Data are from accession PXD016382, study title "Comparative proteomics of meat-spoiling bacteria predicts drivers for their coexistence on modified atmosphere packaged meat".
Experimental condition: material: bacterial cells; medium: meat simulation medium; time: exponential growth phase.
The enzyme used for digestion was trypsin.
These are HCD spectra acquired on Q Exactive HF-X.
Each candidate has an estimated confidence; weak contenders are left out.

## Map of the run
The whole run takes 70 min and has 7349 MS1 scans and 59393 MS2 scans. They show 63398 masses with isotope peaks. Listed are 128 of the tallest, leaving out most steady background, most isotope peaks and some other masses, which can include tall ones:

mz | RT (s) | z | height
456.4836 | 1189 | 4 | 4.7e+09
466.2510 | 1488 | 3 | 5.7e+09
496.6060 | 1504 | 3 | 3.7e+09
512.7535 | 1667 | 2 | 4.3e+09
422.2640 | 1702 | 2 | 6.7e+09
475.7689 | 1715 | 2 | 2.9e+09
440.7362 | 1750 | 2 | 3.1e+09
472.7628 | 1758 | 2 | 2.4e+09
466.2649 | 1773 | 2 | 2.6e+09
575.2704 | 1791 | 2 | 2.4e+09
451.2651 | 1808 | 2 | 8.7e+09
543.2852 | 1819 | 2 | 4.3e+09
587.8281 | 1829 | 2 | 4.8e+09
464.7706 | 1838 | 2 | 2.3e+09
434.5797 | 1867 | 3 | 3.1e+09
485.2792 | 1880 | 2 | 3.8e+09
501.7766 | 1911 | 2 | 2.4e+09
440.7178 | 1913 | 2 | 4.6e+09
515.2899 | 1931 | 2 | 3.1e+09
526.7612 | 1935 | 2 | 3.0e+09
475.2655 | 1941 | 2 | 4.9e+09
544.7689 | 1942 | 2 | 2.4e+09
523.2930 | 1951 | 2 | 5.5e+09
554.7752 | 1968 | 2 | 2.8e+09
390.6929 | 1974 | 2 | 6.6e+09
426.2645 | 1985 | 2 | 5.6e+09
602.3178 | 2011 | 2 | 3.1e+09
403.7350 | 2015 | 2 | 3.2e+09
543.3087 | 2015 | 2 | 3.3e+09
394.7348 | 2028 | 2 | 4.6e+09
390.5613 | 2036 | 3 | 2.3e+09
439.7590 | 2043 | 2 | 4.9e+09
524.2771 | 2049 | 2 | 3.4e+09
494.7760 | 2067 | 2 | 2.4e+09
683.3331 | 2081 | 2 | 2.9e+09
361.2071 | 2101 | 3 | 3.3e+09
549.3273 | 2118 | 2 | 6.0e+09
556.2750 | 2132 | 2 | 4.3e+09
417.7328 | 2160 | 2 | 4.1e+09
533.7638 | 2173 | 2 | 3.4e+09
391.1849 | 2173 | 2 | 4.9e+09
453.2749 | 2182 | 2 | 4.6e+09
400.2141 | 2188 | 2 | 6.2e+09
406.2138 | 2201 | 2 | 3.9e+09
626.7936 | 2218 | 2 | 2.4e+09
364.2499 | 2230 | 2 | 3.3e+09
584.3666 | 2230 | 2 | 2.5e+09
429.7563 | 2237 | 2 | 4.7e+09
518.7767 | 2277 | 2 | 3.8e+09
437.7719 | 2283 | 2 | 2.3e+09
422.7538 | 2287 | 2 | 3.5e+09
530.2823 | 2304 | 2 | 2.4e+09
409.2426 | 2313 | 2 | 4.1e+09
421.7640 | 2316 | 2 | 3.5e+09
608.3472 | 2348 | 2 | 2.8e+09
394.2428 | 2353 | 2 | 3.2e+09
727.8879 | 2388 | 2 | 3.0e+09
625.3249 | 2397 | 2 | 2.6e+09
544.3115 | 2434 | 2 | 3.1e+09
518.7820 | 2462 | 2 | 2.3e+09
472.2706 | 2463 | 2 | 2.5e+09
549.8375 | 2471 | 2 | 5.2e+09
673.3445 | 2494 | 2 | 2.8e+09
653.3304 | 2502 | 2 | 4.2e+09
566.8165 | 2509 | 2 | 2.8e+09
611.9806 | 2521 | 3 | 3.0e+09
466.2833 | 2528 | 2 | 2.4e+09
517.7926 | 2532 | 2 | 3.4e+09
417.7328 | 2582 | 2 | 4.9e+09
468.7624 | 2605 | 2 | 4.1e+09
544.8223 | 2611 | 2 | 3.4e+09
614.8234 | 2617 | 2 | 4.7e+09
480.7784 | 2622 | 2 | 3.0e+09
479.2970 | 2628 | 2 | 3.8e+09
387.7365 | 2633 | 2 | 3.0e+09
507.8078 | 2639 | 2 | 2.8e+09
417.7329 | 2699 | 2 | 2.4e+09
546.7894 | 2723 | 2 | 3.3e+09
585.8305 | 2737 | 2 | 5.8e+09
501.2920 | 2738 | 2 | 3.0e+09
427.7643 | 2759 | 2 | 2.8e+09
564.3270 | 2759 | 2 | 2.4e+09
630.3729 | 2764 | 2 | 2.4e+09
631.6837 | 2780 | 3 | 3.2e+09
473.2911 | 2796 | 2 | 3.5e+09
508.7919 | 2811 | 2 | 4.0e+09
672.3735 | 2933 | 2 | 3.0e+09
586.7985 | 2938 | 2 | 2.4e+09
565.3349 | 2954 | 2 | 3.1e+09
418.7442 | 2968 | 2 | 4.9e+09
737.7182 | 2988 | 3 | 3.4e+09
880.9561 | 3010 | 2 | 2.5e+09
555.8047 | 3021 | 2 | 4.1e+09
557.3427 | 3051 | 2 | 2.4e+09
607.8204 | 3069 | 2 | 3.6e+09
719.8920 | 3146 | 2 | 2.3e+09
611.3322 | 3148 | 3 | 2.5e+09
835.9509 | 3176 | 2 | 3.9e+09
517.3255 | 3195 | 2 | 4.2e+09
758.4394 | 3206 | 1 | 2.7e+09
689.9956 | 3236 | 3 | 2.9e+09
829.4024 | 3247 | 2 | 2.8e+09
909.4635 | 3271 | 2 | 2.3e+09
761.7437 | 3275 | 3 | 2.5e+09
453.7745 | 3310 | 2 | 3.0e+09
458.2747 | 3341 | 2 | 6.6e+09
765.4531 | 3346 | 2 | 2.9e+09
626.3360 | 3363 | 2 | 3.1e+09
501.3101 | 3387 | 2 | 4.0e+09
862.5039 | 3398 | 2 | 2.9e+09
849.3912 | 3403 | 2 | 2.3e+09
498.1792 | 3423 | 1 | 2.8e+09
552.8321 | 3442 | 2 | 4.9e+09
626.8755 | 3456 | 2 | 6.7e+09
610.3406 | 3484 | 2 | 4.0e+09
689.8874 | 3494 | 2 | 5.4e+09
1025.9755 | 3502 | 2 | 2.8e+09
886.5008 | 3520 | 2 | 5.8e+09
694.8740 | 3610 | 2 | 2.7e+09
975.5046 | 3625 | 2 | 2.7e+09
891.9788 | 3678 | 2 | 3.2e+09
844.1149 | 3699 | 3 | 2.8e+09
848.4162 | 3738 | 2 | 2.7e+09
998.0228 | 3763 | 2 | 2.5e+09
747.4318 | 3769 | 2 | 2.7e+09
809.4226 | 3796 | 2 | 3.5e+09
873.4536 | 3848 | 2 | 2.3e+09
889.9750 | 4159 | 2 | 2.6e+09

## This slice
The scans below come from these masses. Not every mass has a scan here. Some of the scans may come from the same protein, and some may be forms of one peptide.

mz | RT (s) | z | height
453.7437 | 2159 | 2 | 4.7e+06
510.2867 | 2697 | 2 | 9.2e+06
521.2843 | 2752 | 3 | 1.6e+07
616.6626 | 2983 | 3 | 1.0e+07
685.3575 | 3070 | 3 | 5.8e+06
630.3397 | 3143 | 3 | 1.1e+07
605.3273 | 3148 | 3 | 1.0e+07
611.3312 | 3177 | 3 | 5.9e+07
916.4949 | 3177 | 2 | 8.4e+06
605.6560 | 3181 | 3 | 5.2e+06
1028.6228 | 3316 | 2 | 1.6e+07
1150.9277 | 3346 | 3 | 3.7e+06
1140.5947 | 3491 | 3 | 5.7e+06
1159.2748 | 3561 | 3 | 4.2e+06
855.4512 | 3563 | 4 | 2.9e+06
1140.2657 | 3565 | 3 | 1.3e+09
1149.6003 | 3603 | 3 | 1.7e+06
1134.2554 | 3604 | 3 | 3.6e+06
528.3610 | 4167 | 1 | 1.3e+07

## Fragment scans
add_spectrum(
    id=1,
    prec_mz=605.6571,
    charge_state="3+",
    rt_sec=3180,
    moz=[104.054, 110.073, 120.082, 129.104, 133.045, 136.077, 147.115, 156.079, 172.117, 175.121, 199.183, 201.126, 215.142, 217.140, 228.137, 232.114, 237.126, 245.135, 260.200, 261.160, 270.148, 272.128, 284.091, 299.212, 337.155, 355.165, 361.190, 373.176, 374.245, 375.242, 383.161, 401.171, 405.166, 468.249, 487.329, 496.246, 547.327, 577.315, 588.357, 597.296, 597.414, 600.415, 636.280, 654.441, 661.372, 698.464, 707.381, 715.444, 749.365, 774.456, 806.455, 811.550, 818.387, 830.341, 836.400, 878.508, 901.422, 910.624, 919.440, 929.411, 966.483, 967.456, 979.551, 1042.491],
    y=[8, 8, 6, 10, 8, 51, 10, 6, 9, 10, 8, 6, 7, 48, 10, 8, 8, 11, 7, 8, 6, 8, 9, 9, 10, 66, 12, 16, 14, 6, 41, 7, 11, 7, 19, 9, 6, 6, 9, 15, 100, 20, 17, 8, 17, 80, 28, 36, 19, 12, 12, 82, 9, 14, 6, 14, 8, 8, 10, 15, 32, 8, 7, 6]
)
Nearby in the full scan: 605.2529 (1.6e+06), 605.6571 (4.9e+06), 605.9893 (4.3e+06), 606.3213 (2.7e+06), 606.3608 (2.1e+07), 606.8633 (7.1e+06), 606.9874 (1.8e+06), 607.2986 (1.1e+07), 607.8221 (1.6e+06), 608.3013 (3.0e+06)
Candidate: NSLSHN(-nh3)LSTYDLLNIK
Match probability: 70%
Peak identities: Imm-H = 110.073; y1-H2O = 129.104; Imm-Y = 136.077; y1 = 147.115; y2 = 260.200; y3 = 374.245; y4 = 487.329; y5 = 600.415; b6 = 636.280; y12^2+ = 707.381; y6 = 715.444; b7 = 749.365; b8-H2O = 818.387; b8 = 836.400; y7 = 878.508; b9-H2O = 919.440; y8 = 979.551

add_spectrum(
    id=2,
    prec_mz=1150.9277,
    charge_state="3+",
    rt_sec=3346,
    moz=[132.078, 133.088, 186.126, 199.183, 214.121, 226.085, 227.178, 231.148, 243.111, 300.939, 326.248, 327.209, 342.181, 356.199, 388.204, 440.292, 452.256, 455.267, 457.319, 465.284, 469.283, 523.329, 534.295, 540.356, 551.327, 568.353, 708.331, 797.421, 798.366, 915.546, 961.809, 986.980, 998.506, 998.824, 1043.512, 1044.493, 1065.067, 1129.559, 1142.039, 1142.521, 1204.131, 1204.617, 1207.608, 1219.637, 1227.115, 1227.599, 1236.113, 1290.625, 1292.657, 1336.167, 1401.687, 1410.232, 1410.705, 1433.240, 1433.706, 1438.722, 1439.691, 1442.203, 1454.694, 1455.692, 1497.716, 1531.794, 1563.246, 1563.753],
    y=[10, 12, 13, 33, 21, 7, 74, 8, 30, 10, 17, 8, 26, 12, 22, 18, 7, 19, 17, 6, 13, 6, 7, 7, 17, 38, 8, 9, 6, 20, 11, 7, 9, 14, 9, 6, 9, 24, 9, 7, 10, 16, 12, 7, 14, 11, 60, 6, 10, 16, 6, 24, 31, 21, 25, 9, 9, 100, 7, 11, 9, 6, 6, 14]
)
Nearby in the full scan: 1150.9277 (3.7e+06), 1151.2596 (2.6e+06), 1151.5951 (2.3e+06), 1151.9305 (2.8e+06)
Candidate: ILVNQPDSIGGVGDIYTDAM(ox)RPSLTLGTGSW(ox)GK
Match probability: 35%
Peak identities: y2-H2O = 186.126; a2 = 199.183; internal-VN = 214.121; b2 = 227.178; internal-NQ = 243.111; b3 = 326.248; internal-LVN = 327.209; internal-VNQ = 342.181; y3-H2O = 388.204; b4 = 440.292; internal-LVNQ = 455.267; a5 = 540.356; b5-NH3 = 551.327; b5 = 568.353; y7 = 708.331; y15^2+ = 797.421; y18^2+ = 986.980; y19^2+ = 1043.512; y21^2+ = 1129.559; y23^2+ = 1207.608; y12 = 1219.637; y24-H2O^2+ = 1227.115; y24-NH3^2+ = 1227.599; y24^2+ = 1236.113; y25^2+ = 1292.657; y26^2+ = 1336.167; y28-NH3^2+ = 1433.706; y28^2+ = 1442.203; y29-NH3^2+ = 1497.716; y30^2+ = 1563.246; y30^2+ 13C = 1563.753

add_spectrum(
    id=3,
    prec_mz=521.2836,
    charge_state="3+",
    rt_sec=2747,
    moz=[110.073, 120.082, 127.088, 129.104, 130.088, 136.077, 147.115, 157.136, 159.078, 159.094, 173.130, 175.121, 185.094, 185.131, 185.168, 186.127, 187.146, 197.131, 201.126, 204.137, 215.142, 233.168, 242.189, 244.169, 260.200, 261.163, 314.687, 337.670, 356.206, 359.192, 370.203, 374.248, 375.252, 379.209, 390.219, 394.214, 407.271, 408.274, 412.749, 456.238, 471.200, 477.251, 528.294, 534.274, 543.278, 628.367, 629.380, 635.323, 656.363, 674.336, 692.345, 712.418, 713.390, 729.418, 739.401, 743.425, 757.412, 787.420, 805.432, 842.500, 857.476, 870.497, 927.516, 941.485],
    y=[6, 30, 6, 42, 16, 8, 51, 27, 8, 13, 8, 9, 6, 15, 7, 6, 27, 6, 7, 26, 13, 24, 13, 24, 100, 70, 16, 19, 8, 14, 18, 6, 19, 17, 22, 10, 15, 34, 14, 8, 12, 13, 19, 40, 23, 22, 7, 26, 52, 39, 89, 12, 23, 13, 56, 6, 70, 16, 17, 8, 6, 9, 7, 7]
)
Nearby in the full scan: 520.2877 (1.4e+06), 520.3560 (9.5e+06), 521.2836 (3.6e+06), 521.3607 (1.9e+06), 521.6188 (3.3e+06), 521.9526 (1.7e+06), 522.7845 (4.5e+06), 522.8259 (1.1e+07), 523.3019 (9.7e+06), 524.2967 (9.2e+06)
Candidate: AMRPSLTLGTGSWGK
Match probability: 99%
Peak identities: y1-H2O = 129.104; y1-NH3 = 130.088; y1 = 147.115; internal-GT = 159.078; Imm-W = 159.094; internal-SL-CO = 173.130; internal-PS = 185.094; y2-H2O = 186.127; internal-LT-CO = 187.146; internal-LT-H2O = 197.131; internal-SL = 201.126; y2 = 204.137; internal-LT = 215.142; y7-H2O^2+ = 337.670; b3 = 359.192; b7-H2O^2+ = 370.203; b7^2+ = 379.209; y3 = 390.219; y8-H2O^2+ = 394.214; y4 = 477.251; y5 = 534.274; b5 = 543.278; a6 = 628.367; y6 = 635.323; b6 = 656.363; y7-H2O = 674.336; y7 = 692.345; a7 = 729.418; b7-H2O = 739.401; b7 = 757.412; y8-H2O = 787.420; y8 = 805.432; a8 = 842.500; b8 = 870.497; b9 = 927.516

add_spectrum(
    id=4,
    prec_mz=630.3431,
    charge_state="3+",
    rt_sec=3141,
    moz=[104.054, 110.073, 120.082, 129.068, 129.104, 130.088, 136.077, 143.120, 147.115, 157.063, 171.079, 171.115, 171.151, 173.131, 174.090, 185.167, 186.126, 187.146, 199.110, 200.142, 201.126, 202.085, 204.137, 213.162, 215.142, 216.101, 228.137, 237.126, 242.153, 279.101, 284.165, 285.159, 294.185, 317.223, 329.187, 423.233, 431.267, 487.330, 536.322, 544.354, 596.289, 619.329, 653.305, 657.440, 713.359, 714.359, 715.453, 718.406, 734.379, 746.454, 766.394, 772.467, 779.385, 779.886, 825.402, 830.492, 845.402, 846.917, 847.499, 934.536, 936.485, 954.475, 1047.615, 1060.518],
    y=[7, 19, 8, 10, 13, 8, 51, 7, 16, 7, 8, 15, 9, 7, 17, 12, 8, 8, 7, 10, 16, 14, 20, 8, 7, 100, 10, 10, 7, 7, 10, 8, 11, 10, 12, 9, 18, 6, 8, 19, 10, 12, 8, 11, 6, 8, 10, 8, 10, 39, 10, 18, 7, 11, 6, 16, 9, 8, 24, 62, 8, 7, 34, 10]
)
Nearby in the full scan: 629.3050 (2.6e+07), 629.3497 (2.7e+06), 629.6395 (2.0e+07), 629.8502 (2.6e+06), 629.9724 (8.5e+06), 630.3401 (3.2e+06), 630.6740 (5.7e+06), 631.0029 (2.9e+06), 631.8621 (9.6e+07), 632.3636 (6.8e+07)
Candidate: none found

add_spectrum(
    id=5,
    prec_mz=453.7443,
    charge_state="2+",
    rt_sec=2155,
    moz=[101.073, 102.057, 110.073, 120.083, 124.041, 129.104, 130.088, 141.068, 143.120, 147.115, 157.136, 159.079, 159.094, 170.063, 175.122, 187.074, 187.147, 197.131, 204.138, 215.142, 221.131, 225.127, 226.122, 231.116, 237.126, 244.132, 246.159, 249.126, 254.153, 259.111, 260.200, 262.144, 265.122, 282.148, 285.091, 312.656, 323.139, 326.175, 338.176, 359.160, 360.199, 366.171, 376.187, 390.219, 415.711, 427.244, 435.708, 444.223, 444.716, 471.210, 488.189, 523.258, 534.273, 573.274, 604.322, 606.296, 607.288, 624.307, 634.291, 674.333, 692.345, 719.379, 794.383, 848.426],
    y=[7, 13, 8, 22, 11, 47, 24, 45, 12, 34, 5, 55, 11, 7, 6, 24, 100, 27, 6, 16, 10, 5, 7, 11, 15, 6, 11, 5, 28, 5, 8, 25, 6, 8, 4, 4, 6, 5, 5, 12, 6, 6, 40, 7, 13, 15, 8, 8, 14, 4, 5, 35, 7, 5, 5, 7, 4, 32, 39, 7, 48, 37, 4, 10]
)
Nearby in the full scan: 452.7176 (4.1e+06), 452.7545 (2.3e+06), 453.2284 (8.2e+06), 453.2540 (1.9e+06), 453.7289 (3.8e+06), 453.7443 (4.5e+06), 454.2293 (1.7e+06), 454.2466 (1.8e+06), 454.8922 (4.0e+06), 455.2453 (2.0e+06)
Compared with scan 3, this peptide measures about 655.35 Da lighter. The peaks in common include that scan's y1, y2, y3, y5 and y7. Moved by the same mass: that scan's b8 to 215.142 (b2 here).
Candidate: TLGTGSWGK
Match probability: 99%
Peak identities: y1-H2O = 129.104; y1-NH3 = 130.088; y1 = 147.115; Imm-W = 159.094; a2 = 187.147; b2-H2O = 197.131; y2 = 204.138; b2 = 215.142; b3-H2O = 254.153; y3 = 390.219; y5 = 534.273; y7-H2O = 674.333; y7 = 692.345

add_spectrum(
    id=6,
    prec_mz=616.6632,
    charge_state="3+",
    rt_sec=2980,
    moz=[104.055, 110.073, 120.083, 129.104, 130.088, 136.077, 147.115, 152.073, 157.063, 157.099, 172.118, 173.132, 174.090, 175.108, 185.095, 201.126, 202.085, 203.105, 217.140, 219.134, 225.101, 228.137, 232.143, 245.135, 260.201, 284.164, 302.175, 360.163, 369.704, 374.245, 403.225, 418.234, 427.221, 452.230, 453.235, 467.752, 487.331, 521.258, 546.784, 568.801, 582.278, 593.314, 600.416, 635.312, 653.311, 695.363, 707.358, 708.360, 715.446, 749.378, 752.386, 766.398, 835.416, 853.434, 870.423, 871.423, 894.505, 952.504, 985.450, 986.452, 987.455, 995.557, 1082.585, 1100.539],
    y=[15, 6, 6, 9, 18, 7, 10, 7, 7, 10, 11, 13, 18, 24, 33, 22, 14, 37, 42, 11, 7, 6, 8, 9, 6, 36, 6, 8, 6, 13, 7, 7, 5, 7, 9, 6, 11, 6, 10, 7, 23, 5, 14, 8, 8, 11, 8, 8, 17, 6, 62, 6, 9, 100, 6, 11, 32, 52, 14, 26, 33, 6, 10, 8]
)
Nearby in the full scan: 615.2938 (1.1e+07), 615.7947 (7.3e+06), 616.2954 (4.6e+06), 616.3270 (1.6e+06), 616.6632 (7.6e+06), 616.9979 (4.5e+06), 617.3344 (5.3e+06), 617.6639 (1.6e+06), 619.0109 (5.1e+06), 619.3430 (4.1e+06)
Candidate: unknown

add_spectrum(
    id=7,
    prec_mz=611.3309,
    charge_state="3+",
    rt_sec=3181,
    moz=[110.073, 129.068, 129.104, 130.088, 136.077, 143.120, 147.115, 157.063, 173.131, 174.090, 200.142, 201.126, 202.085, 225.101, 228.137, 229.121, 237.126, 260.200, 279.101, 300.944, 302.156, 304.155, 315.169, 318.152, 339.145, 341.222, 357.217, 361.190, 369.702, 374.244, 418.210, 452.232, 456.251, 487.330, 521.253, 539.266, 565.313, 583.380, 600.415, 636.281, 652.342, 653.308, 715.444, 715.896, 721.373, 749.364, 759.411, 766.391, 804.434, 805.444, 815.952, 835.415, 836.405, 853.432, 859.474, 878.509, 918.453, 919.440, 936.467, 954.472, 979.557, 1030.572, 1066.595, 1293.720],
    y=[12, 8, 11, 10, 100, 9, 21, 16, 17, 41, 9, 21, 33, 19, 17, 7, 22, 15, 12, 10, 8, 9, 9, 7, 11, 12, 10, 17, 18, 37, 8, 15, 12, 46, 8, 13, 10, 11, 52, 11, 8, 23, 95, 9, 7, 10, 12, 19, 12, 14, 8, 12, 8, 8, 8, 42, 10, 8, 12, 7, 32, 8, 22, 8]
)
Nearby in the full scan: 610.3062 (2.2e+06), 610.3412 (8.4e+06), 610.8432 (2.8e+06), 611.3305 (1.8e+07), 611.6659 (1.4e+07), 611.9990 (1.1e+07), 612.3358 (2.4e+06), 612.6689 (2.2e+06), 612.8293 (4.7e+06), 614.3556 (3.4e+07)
Candidate: NSLSHNLSTYDLLNIK
Match probability: 99%
Peak identities: Imm-H = 110.073; y1-H2O = 129.104; y1-NH3 = 130.088; Imm-Y = 136.077; y1 = 147.115; internal-SL-CO = 173.131; a2 = 174.090; internal-NL-CO = 200.142; internal-SL = 201.126; b2 = 202.085; internal-SH = 225.101; internal-NL = 228.137; internal-DL = 229.121; y2 = 260.200; internal-YD = 279.101; b3 = 315.169; b6-H2O^2+ = 318.152; internal-SHN = 339.145; internal-LLN = 341.222; y3-NH3 = 357.217; y3 = 374.244; b8-H2O^2+ = 418.210; internal-LSHN = 452.232; internal-DLLN = 456.251; y4 = 487.330; b5-H2O = 521.253; b5 = 539.266; y5 = 600.415; b6-NH3 = 636.281; b6 = 653.308; y6 = 715.444; y12^2+ = 715.896; b7-NH3 = 749.364; y13^2+ = 759.411; b7 = 766.391; y14^2+ = 815.952; b8-H2O = 835.415; b8-NH3 = 836.405; b8 = 853.432; y15^2+ = 859.474; y7 = 878.509; b9-H2O = 936.467; b9 = 954.472; y8 = 979.557; y9 = 1066.595; y11 = 1293.720

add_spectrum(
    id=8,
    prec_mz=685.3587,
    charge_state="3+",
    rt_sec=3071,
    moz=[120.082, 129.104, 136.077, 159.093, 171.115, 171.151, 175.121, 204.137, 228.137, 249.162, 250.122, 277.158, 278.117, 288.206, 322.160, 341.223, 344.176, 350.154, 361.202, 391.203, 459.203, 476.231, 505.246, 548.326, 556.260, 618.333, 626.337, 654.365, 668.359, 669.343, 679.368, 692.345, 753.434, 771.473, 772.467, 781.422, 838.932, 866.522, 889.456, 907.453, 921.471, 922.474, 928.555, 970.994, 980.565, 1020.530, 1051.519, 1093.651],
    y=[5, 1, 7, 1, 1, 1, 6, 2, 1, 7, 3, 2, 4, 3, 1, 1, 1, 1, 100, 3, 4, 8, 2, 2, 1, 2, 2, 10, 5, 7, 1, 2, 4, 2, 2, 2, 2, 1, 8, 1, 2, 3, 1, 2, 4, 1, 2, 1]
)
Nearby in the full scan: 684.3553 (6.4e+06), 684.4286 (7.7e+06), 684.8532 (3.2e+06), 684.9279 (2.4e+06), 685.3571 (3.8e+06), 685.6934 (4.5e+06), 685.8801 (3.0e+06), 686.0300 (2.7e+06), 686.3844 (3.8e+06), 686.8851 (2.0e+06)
Candidate: IYTDAMRPSLTLGTGSWGK
Match probability: 90%
Peak identities: y1-H2O = 129.104; Imm-Y = 136.077; Imm-W = 159.093; y2 = 204.137; a2 = 249.162; b2 = 277.158; y7 = 692.345; y15^2+ = 781.422; y16^2+ = 838.932; y17^2+ = 889.456; y18^2+ = 970.994

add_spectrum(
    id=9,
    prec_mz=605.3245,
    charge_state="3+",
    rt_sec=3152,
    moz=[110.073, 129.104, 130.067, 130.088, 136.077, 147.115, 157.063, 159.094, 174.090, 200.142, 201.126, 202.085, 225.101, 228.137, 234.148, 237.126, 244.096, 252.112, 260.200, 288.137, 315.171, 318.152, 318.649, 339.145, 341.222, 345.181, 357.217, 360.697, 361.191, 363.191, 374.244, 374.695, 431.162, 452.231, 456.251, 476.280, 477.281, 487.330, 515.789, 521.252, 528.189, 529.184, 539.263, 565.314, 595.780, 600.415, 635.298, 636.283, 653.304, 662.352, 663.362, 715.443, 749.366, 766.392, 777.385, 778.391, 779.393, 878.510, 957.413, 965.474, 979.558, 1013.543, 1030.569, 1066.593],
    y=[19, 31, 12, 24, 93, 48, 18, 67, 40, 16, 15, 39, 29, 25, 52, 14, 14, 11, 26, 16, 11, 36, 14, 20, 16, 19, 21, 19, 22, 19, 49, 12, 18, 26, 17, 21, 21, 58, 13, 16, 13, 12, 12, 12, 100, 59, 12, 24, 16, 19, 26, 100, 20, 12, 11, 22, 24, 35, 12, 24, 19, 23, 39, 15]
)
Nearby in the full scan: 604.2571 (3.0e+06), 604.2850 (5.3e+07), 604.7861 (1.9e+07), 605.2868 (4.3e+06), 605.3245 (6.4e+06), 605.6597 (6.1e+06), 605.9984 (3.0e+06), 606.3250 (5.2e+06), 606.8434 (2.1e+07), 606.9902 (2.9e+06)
Candidate: none found

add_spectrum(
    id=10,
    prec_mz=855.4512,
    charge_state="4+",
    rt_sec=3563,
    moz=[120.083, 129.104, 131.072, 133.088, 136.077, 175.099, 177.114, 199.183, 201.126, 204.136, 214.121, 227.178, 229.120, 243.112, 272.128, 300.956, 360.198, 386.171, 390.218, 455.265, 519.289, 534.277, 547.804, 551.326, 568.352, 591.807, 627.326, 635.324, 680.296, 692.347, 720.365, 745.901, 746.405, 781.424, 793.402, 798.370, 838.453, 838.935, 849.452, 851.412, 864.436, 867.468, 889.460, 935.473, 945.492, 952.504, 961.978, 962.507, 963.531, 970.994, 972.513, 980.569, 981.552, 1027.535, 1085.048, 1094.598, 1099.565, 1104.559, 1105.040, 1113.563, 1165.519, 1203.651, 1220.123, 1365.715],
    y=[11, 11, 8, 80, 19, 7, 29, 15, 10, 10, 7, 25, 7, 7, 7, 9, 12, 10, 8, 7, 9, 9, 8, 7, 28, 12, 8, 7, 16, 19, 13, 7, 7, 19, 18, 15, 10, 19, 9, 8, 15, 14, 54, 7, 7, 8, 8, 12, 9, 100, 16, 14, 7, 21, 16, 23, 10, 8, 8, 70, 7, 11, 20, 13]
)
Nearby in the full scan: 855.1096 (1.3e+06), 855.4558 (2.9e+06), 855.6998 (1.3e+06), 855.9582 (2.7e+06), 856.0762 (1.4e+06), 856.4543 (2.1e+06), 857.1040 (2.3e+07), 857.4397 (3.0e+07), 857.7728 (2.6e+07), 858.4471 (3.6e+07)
Against scan 8, this peptide measures about 1364.72 Da heavier. Shared peaks include that scan's y2, y7, y15^2+, y16^2+, y17^2+ and y18^2+.
Candidate: ILVNQPDSIGGVGDIYTDAMRPSLTLGTGSWGK
Match probability: 99%
Peak identities: y1-H2O = 129.104; Imm-Y = 136.077; a2 = 199.183; internal-SI = 201.126; y2 = 204.136; internal-VN = 214.121; b2 = 227.178; internal-DI = 229.120; internal-NQ = 243.112; internal-VGD = 272.128; y3 = 390.218; internal-LVNQ = 455.265; y5 = 534.277; b5-NH3 = 551.326; b5 = 568.352; y6 = 635.324; y7 = 692.347; y14^2+ = 745.901; y14^2+ 13C = 746.405; y15^2+ = 781.424; y16^2+ = 838.935; b8-H2O = 849.452; b8 = 867.468; y17^2+ = 889.460; y18-H2O^2+ = 961.978; b9-NH3 = 963.531; y18^2+ = 970.994; y19^2+ = 1027.535; y20^2+ = 1085.048; b11 = 1094.598; b21-H2O^2+ = 1099.565; y21-H2O^2+ = 1104.559; y21-NH3^2+ = 1105.040; y21^2+ = 1113.563; y12 = 1203.651; y24^2+ = 1220.123; b14 = 1365.715

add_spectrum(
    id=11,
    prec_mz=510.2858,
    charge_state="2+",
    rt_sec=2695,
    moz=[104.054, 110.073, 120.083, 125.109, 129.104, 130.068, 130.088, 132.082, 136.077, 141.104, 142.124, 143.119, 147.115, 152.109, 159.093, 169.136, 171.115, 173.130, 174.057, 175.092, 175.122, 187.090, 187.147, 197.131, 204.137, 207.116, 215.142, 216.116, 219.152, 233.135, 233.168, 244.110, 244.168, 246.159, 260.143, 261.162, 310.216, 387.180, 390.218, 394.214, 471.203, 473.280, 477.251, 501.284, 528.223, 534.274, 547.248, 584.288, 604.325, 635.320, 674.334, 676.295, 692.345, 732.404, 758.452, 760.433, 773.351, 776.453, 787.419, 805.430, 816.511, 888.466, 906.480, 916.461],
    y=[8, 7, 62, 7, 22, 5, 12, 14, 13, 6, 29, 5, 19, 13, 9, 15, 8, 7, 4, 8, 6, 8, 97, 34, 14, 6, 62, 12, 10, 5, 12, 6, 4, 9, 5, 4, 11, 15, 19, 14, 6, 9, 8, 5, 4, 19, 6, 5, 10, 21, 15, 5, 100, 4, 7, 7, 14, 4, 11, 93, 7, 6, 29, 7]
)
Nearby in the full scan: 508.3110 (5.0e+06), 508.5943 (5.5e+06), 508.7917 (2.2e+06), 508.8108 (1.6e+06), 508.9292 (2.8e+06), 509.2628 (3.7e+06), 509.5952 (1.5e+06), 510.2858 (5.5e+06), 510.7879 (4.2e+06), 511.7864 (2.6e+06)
Compared with scan 5, the neutral mass is about 113.08 Da heavier. The peaks in common include that scan's y1, y2, y3, y5 and y7.
Candidate: LTLGTGSWGK
Match probability: 99%
Peak identities: y1-H2O = 129.104; y1-NH3 = 130.088; internal-LG-CO = 143.119; y1 = 147.115; Imm-W = 159.093; internal-LG = 171.115; a2 = 187.147; b2-H2O = 197.131; y2 = 204.137; b2 = 215.142; internal-WG-CO = 216.116; internal-WG = 244.110; b3-H2O = 310.216; y3 = 390.218; y8-H2O^2+ = 394.214; y4 = 477.251; parent-H2O^2+ = 501.284; y5 = 534.274; y6 = 635.320; y7-H2O = 674.334; y7 = 692.345; y8-H2O = 787.419; y8 = 805.430; y9-H2O = 888.466; y9 = 906.480

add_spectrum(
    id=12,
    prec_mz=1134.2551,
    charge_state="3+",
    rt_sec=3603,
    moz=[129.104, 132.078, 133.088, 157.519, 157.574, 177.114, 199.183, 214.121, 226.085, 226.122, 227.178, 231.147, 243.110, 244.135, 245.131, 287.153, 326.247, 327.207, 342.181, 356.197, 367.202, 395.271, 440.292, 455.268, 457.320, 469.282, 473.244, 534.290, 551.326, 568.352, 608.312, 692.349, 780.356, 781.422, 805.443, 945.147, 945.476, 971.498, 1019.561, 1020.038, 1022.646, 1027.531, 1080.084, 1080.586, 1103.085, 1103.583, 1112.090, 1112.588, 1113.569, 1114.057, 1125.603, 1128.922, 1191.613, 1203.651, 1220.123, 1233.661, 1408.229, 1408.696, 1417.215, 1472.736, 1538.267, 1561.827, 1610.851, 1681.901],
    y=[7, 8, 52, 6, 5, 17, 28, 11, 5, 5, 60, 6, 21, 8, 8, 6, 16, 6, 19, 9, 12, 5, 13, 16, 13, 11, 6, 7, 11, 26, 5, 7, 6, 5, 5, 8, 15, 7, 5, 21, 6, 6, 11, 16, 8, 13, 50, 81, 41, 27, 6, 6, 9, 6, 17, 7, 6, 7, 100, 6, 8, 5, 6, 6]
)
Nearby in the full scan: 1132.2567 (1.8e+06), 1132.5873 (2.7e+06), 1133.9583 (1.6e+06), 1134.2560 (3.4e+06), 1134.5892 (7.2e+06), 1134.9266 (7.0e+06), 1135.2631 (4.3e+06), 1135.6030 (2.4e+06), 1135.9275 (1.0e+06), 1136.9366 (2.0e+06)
Candidate: ILVNQPD(-h2o)SIGGVGDIYTDAMRPSLTLGTGSWGK
Match probability: 25%
Lower-ranked matches: ILVNQPDS(-h2o)IGGVGDIYTDAMRPSLTLGTGSWGK (15%)
Peak identities, assuming the first: y1-H2O = 129.104; a2 = 199.183; internal-GGV = 214.121; b2 = 227.178; b3 = 326.247; internal-LVN = 327.207; internal-VNQ = 342.181; b4 = 440.292; internal-LVNQ = 455.268; b5-NH3 = 551.326; b5 = 568.352; y7 = 692.349; y15^2+ = 781.422; b10 = 1019.561; y19^2+ = 1027.531; y21^2+ = 1113.569; b23^2+ = 1191.613; y12 = 1203.651; y24^2+ = 1220.123; y28-NH3^2+ = 1408.696; y28^2+ = 1417.215; y29-NH3^2+ = 1472.736; y30^2+ = 1538.267; y15 = 1561.827

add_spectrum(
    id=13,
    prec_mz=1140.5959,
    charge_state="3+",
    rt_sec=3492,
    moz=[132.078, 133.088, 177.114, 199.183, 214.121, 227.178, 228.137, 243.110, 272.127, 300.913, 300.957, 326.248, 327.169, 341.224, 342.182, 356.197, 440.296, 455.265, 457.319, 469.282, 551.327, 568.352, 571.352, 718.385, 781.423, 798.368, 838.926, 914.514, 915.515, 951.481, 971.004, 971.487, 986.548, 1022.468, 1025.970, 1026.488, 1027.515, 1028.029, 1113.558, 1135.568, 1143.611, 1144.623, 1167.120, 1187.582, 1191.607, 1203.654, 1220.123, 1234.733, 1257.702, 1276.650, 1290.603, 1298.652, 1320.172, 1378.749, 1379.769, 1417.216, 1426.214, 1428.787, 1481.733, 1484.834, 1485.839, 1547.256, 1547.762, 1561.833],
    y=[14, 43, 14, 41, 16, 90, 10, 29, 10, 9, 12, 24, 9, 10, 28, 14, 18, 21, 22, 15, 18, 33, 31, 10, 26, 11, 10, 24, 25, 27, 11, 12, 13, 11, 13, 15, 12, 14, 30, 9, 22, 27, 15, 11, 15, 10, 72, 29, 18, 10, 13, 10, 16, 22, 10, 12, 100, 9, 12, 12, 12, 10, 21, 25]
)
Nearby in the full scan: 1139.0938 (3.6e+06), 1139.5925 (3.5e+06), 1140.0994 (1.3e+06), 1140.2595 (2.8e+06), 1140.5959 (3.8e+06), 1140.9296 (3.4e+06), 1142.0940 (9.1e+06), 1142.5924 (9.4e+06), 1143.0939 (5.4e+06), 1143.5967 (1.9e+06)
Candidate: ILVNQPDSIGGVGDIYTDAMRPSLTLGTGSWGK isolated at M+1
Match probability: 90%
Peak identities: a2 = 199.183; internal-VN = 214.121; b2 = 227.178; internal-IGG = 228.137; internal-NQ = 243.110; internal-VGD = 272.127; b3 = 326.248; internal-VNQ = 342.182; b4 = 440.296; internal-LVNQ = 455.265; b5-NH3 = 551.327; b5 = 568.352; y15^2+ = 781.423; y16^2+ = 838.926; y18^2+ = 971.004; y21^2+ = 1113.558; y23^2+ = 1191.607; y12 = 1203.654; y24^2+ = 1220.123; y25^2+ = 1276.650; b25-H2O^2+ = 1298.652; y26^2+ = 1320.172; y28-H2O^2+ = 1417.216; y28^2+ = 1426.214; y29-NH3^2+ = 1481.733; y30^2+ = 1547.256; y30^2+ 13C = 1547.762; y15 = 1561.833

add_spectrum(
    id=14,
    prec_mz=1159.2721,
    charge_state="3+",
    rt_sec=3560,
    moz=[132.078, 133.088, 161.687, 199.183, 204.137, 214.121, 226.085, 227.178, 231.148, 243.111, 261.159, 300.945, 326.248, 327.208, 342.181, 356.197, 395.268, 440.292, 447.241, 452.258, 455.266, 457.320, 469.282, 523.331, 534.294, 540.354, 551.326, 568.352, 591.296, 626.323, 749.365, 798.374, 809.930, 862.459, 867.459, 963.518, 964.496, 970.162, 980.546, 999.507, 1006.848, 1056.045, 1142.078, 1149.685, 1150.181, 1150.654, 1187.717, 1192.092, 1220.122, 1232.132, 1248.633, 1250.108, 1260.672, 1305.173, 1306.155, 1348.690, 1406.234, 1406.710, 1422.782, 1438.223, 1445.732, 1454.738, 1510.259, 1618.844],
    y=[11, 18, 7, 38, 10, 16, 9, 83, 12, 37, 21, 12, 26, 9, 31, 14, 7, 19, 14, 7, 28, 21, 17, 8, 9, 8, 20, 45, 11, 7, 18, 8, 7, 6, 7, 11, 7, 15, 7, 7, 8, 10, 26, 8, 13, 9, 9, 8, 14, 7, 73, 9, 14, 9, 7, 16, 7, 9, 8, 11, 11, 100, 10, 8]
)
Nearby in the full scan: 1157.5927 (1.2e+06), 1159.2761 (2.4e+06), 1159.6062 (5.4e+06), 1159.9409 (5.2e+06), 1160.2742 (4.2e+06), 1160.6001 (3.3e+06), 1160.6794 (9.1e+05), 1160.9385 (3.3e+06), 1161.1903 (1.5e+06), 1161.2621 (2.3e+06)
Candidate: unidentified

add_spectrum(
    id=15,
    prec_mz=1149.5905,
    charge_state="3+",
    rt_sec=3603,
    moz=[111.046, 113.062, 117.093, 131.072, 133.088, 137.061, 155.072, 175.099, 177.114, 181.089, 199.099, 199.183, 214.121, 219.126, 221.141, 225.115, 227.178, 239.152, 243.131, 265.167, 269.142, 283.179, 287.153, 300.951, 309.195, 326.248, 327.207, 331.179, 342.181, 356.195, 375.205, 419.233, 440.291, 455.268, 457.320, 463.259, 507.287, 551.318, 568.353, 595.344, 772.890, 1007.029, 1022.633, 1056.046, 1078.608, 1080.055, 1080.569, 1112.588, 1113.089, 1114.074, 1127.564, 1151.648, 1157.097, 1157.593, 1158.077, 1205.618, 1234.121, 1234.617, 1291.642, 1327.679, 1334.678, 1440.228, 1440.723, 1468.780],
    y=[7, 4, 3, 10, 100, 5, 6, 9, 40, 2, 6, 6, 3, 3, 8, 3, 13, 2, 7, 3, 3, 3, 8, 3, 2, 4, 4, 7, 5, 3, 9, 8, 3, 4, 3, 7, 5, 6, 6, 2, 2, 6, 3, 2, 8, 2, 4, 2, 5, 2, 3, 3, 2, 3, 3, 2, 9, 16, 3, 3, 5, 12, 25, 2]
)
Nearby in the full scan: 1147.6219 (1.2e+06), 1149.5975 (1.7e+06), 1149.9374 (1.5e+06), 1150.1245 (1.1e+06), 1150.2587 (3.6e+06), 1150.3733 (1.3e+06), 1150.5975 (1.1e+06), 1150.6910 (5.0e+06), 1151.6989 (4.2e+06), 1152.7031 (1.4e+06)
Candidate: ILVNQPDSIGGVGDIYTDAMRPSLTLGTGSWGK(fo)
Match probability: 15%
Lower-ranked matches: ILVNQPDSIGGVGDIYTDAMRPSLTLGTGS(fo)WGK (10%); ILVNQPDSIGGVGDIYTDAMRPS(fo)LTLGTGSWGK (10%)
Peak identities, assuming the first: a2 = 199.183; y2-H2O = 214.121; b2 = 227.178; b3 = 326.248; b4 = 440.291; b5 = 568.353; y21^2+ = 1127.564; b22^2+ = 1157.097; b22^2+ 13C = 1157.593; y23^2+ = 1205.618; y24^2+ = 1234.121; y24^2+ 13C = 1234.617; y28^2+ = 1440.228; y28^2+ 13C = 1440.723

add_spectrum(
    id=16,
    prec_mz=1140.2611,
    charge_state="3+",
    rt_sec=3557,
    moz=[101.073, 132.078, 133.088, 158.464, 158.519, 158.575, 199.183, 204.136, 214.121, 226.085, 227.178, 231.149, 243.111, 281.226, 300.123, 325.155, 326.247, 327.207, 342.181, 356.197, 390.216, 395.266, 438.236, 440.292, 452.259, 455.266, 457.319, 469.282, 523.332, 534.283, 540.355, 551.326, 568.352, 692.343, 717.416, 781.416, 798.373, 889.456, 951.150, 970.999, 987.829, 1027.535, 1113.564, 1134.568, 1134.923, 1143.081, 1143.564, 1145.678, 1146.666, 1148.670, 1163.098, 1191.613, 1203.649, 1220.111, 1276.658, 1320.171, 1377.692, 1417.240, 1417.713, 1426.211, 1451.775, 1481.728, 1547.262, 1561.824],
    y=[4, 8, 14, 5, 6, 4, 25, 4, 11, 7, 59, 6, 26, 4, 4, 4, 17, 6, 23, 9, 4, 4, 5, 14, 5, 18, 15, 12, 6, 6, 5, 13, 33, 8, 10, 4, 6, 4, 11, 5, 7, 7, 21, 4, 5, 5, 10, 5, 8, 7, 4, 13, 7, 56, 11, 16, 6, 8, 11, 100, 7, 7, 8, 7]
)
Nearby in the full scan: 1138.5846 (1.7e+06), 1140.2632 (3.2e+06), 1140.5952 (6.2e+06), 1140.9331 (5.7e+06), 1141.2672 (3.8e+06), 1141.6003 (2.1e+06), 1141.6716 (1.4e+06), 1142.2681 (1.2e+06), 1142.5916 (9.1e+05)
The same neutral mass as scan 10, in a different charge state and at about the same time. Recurring here: scan 10's y7, y12, y15^2+, y17^2+, y18^2+, y19^2+, y21^2+ and y24^2+.
Candidate: ILVNQPDSIGGVGDIYTDAMRPSLTLGTGSWGK
Match probability: 99%
Peak identities: Imm-Q = 101.073; a2 = 199.183; y2 = 204.136; internal-VN = 214.121; b2 = 227.178; internal-NQ = 243.111; internal-PDS = 300.123; b3 = 326.247; internal-LVN = 327.207; internal-VNQ = 342.181; y3 = 390.216; b4 = 440.292; internal-LVNQ = 455.266; a5 = 540.355; b5-NH3 = 551.326; b5 = 568.352; y7 = 692.343; y15^2+ = 781.416; y17^2+ = 889.456; y18^2+ = 970.999; y19^2+ = 1027.535; y21^2+ = 1113.564; parent-NH3^3+ = 1134.568; y22^2+ = 1163.098; y23^2+ = 1191.613; y12 = 1203.649; y24^2+ = 1220.111; y25^2+ = 1276.658; y26^2+ = 1320.171; y27^2+ = 1377.692; y28-NH3^2+ = 1417.713; y28^2+ = 1426.211; y29-NH3^2+ = 1481.728; y30^2+ = 1547.262; y15 = 1561.824

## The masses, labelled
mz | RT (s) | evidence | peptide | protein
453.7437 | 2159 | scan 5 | TLGTGSWGK | adhE
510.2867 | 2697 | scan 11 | LTLGTGSWGK | adhE
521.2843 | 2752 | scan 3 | AMRPSLTLGTGSWGK | adhE
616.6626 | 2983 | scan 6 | unassigned | -
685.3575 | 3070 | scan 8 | IYTDAMRPSLTLGTGSWGK | adhE
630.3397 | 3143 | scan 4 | unassigned | -
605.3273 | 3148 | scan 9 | unassigned | -
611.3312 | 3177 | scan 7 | NSLSHNLSTYDLLNIK | adhE
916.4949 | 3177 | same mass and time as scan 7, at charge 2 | NSLSHNLSTYDLLNIK | adhE
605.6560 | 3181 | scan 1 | NSLSHN(-nh3)LSTYDLLNIK (uncertain) | adhE, if the peptide is right
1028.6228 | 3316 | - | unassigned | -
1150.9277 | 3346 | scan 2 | ILVNQPDSIGGVGDIYTDAM(ox)RPSLTLGTGSW(ox)GK (only a guess) | adhE, if the peptide is right
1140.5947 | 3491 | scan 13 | ILVNQPDSIGGVGDIYTDAMRPSLTLGTGSWGK isolated at M+1 | adhE
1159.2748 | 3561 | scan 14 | unassigned | -
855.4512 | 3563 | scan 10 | ILVNQPDSIGGVGDIYTDAMRPSLTLGTGSWGK | adhE
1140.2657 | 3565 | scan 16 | ILVNQPDSIGGVGDIYTDAMRPSLTLGTGSWGK | adhE
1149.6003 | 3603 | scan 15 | ILVNQPDSIGGVGDIYTDAMRPSLTLGTGSWGK(fo) (only a guess) | adhE, if the peptide is right
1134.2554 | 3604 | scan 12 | ILVNQPD(-h2o)SIGGVGDIYTDAMRPSLTLGTGSWGK (only a guess) | adhE, if the peptide is right
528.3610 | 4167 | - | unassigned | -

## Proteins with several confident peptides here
- Scans 3, 5, 7, 8, 10, 11, 13 and 16: 6 peptides of Aldehyde-alcohol dehydrogenase (adhE, A0A9Q3SXY5). These scans cover residues 418-466 of its 900 residues. Scans 1, 2, 12 and 15 may belong here too.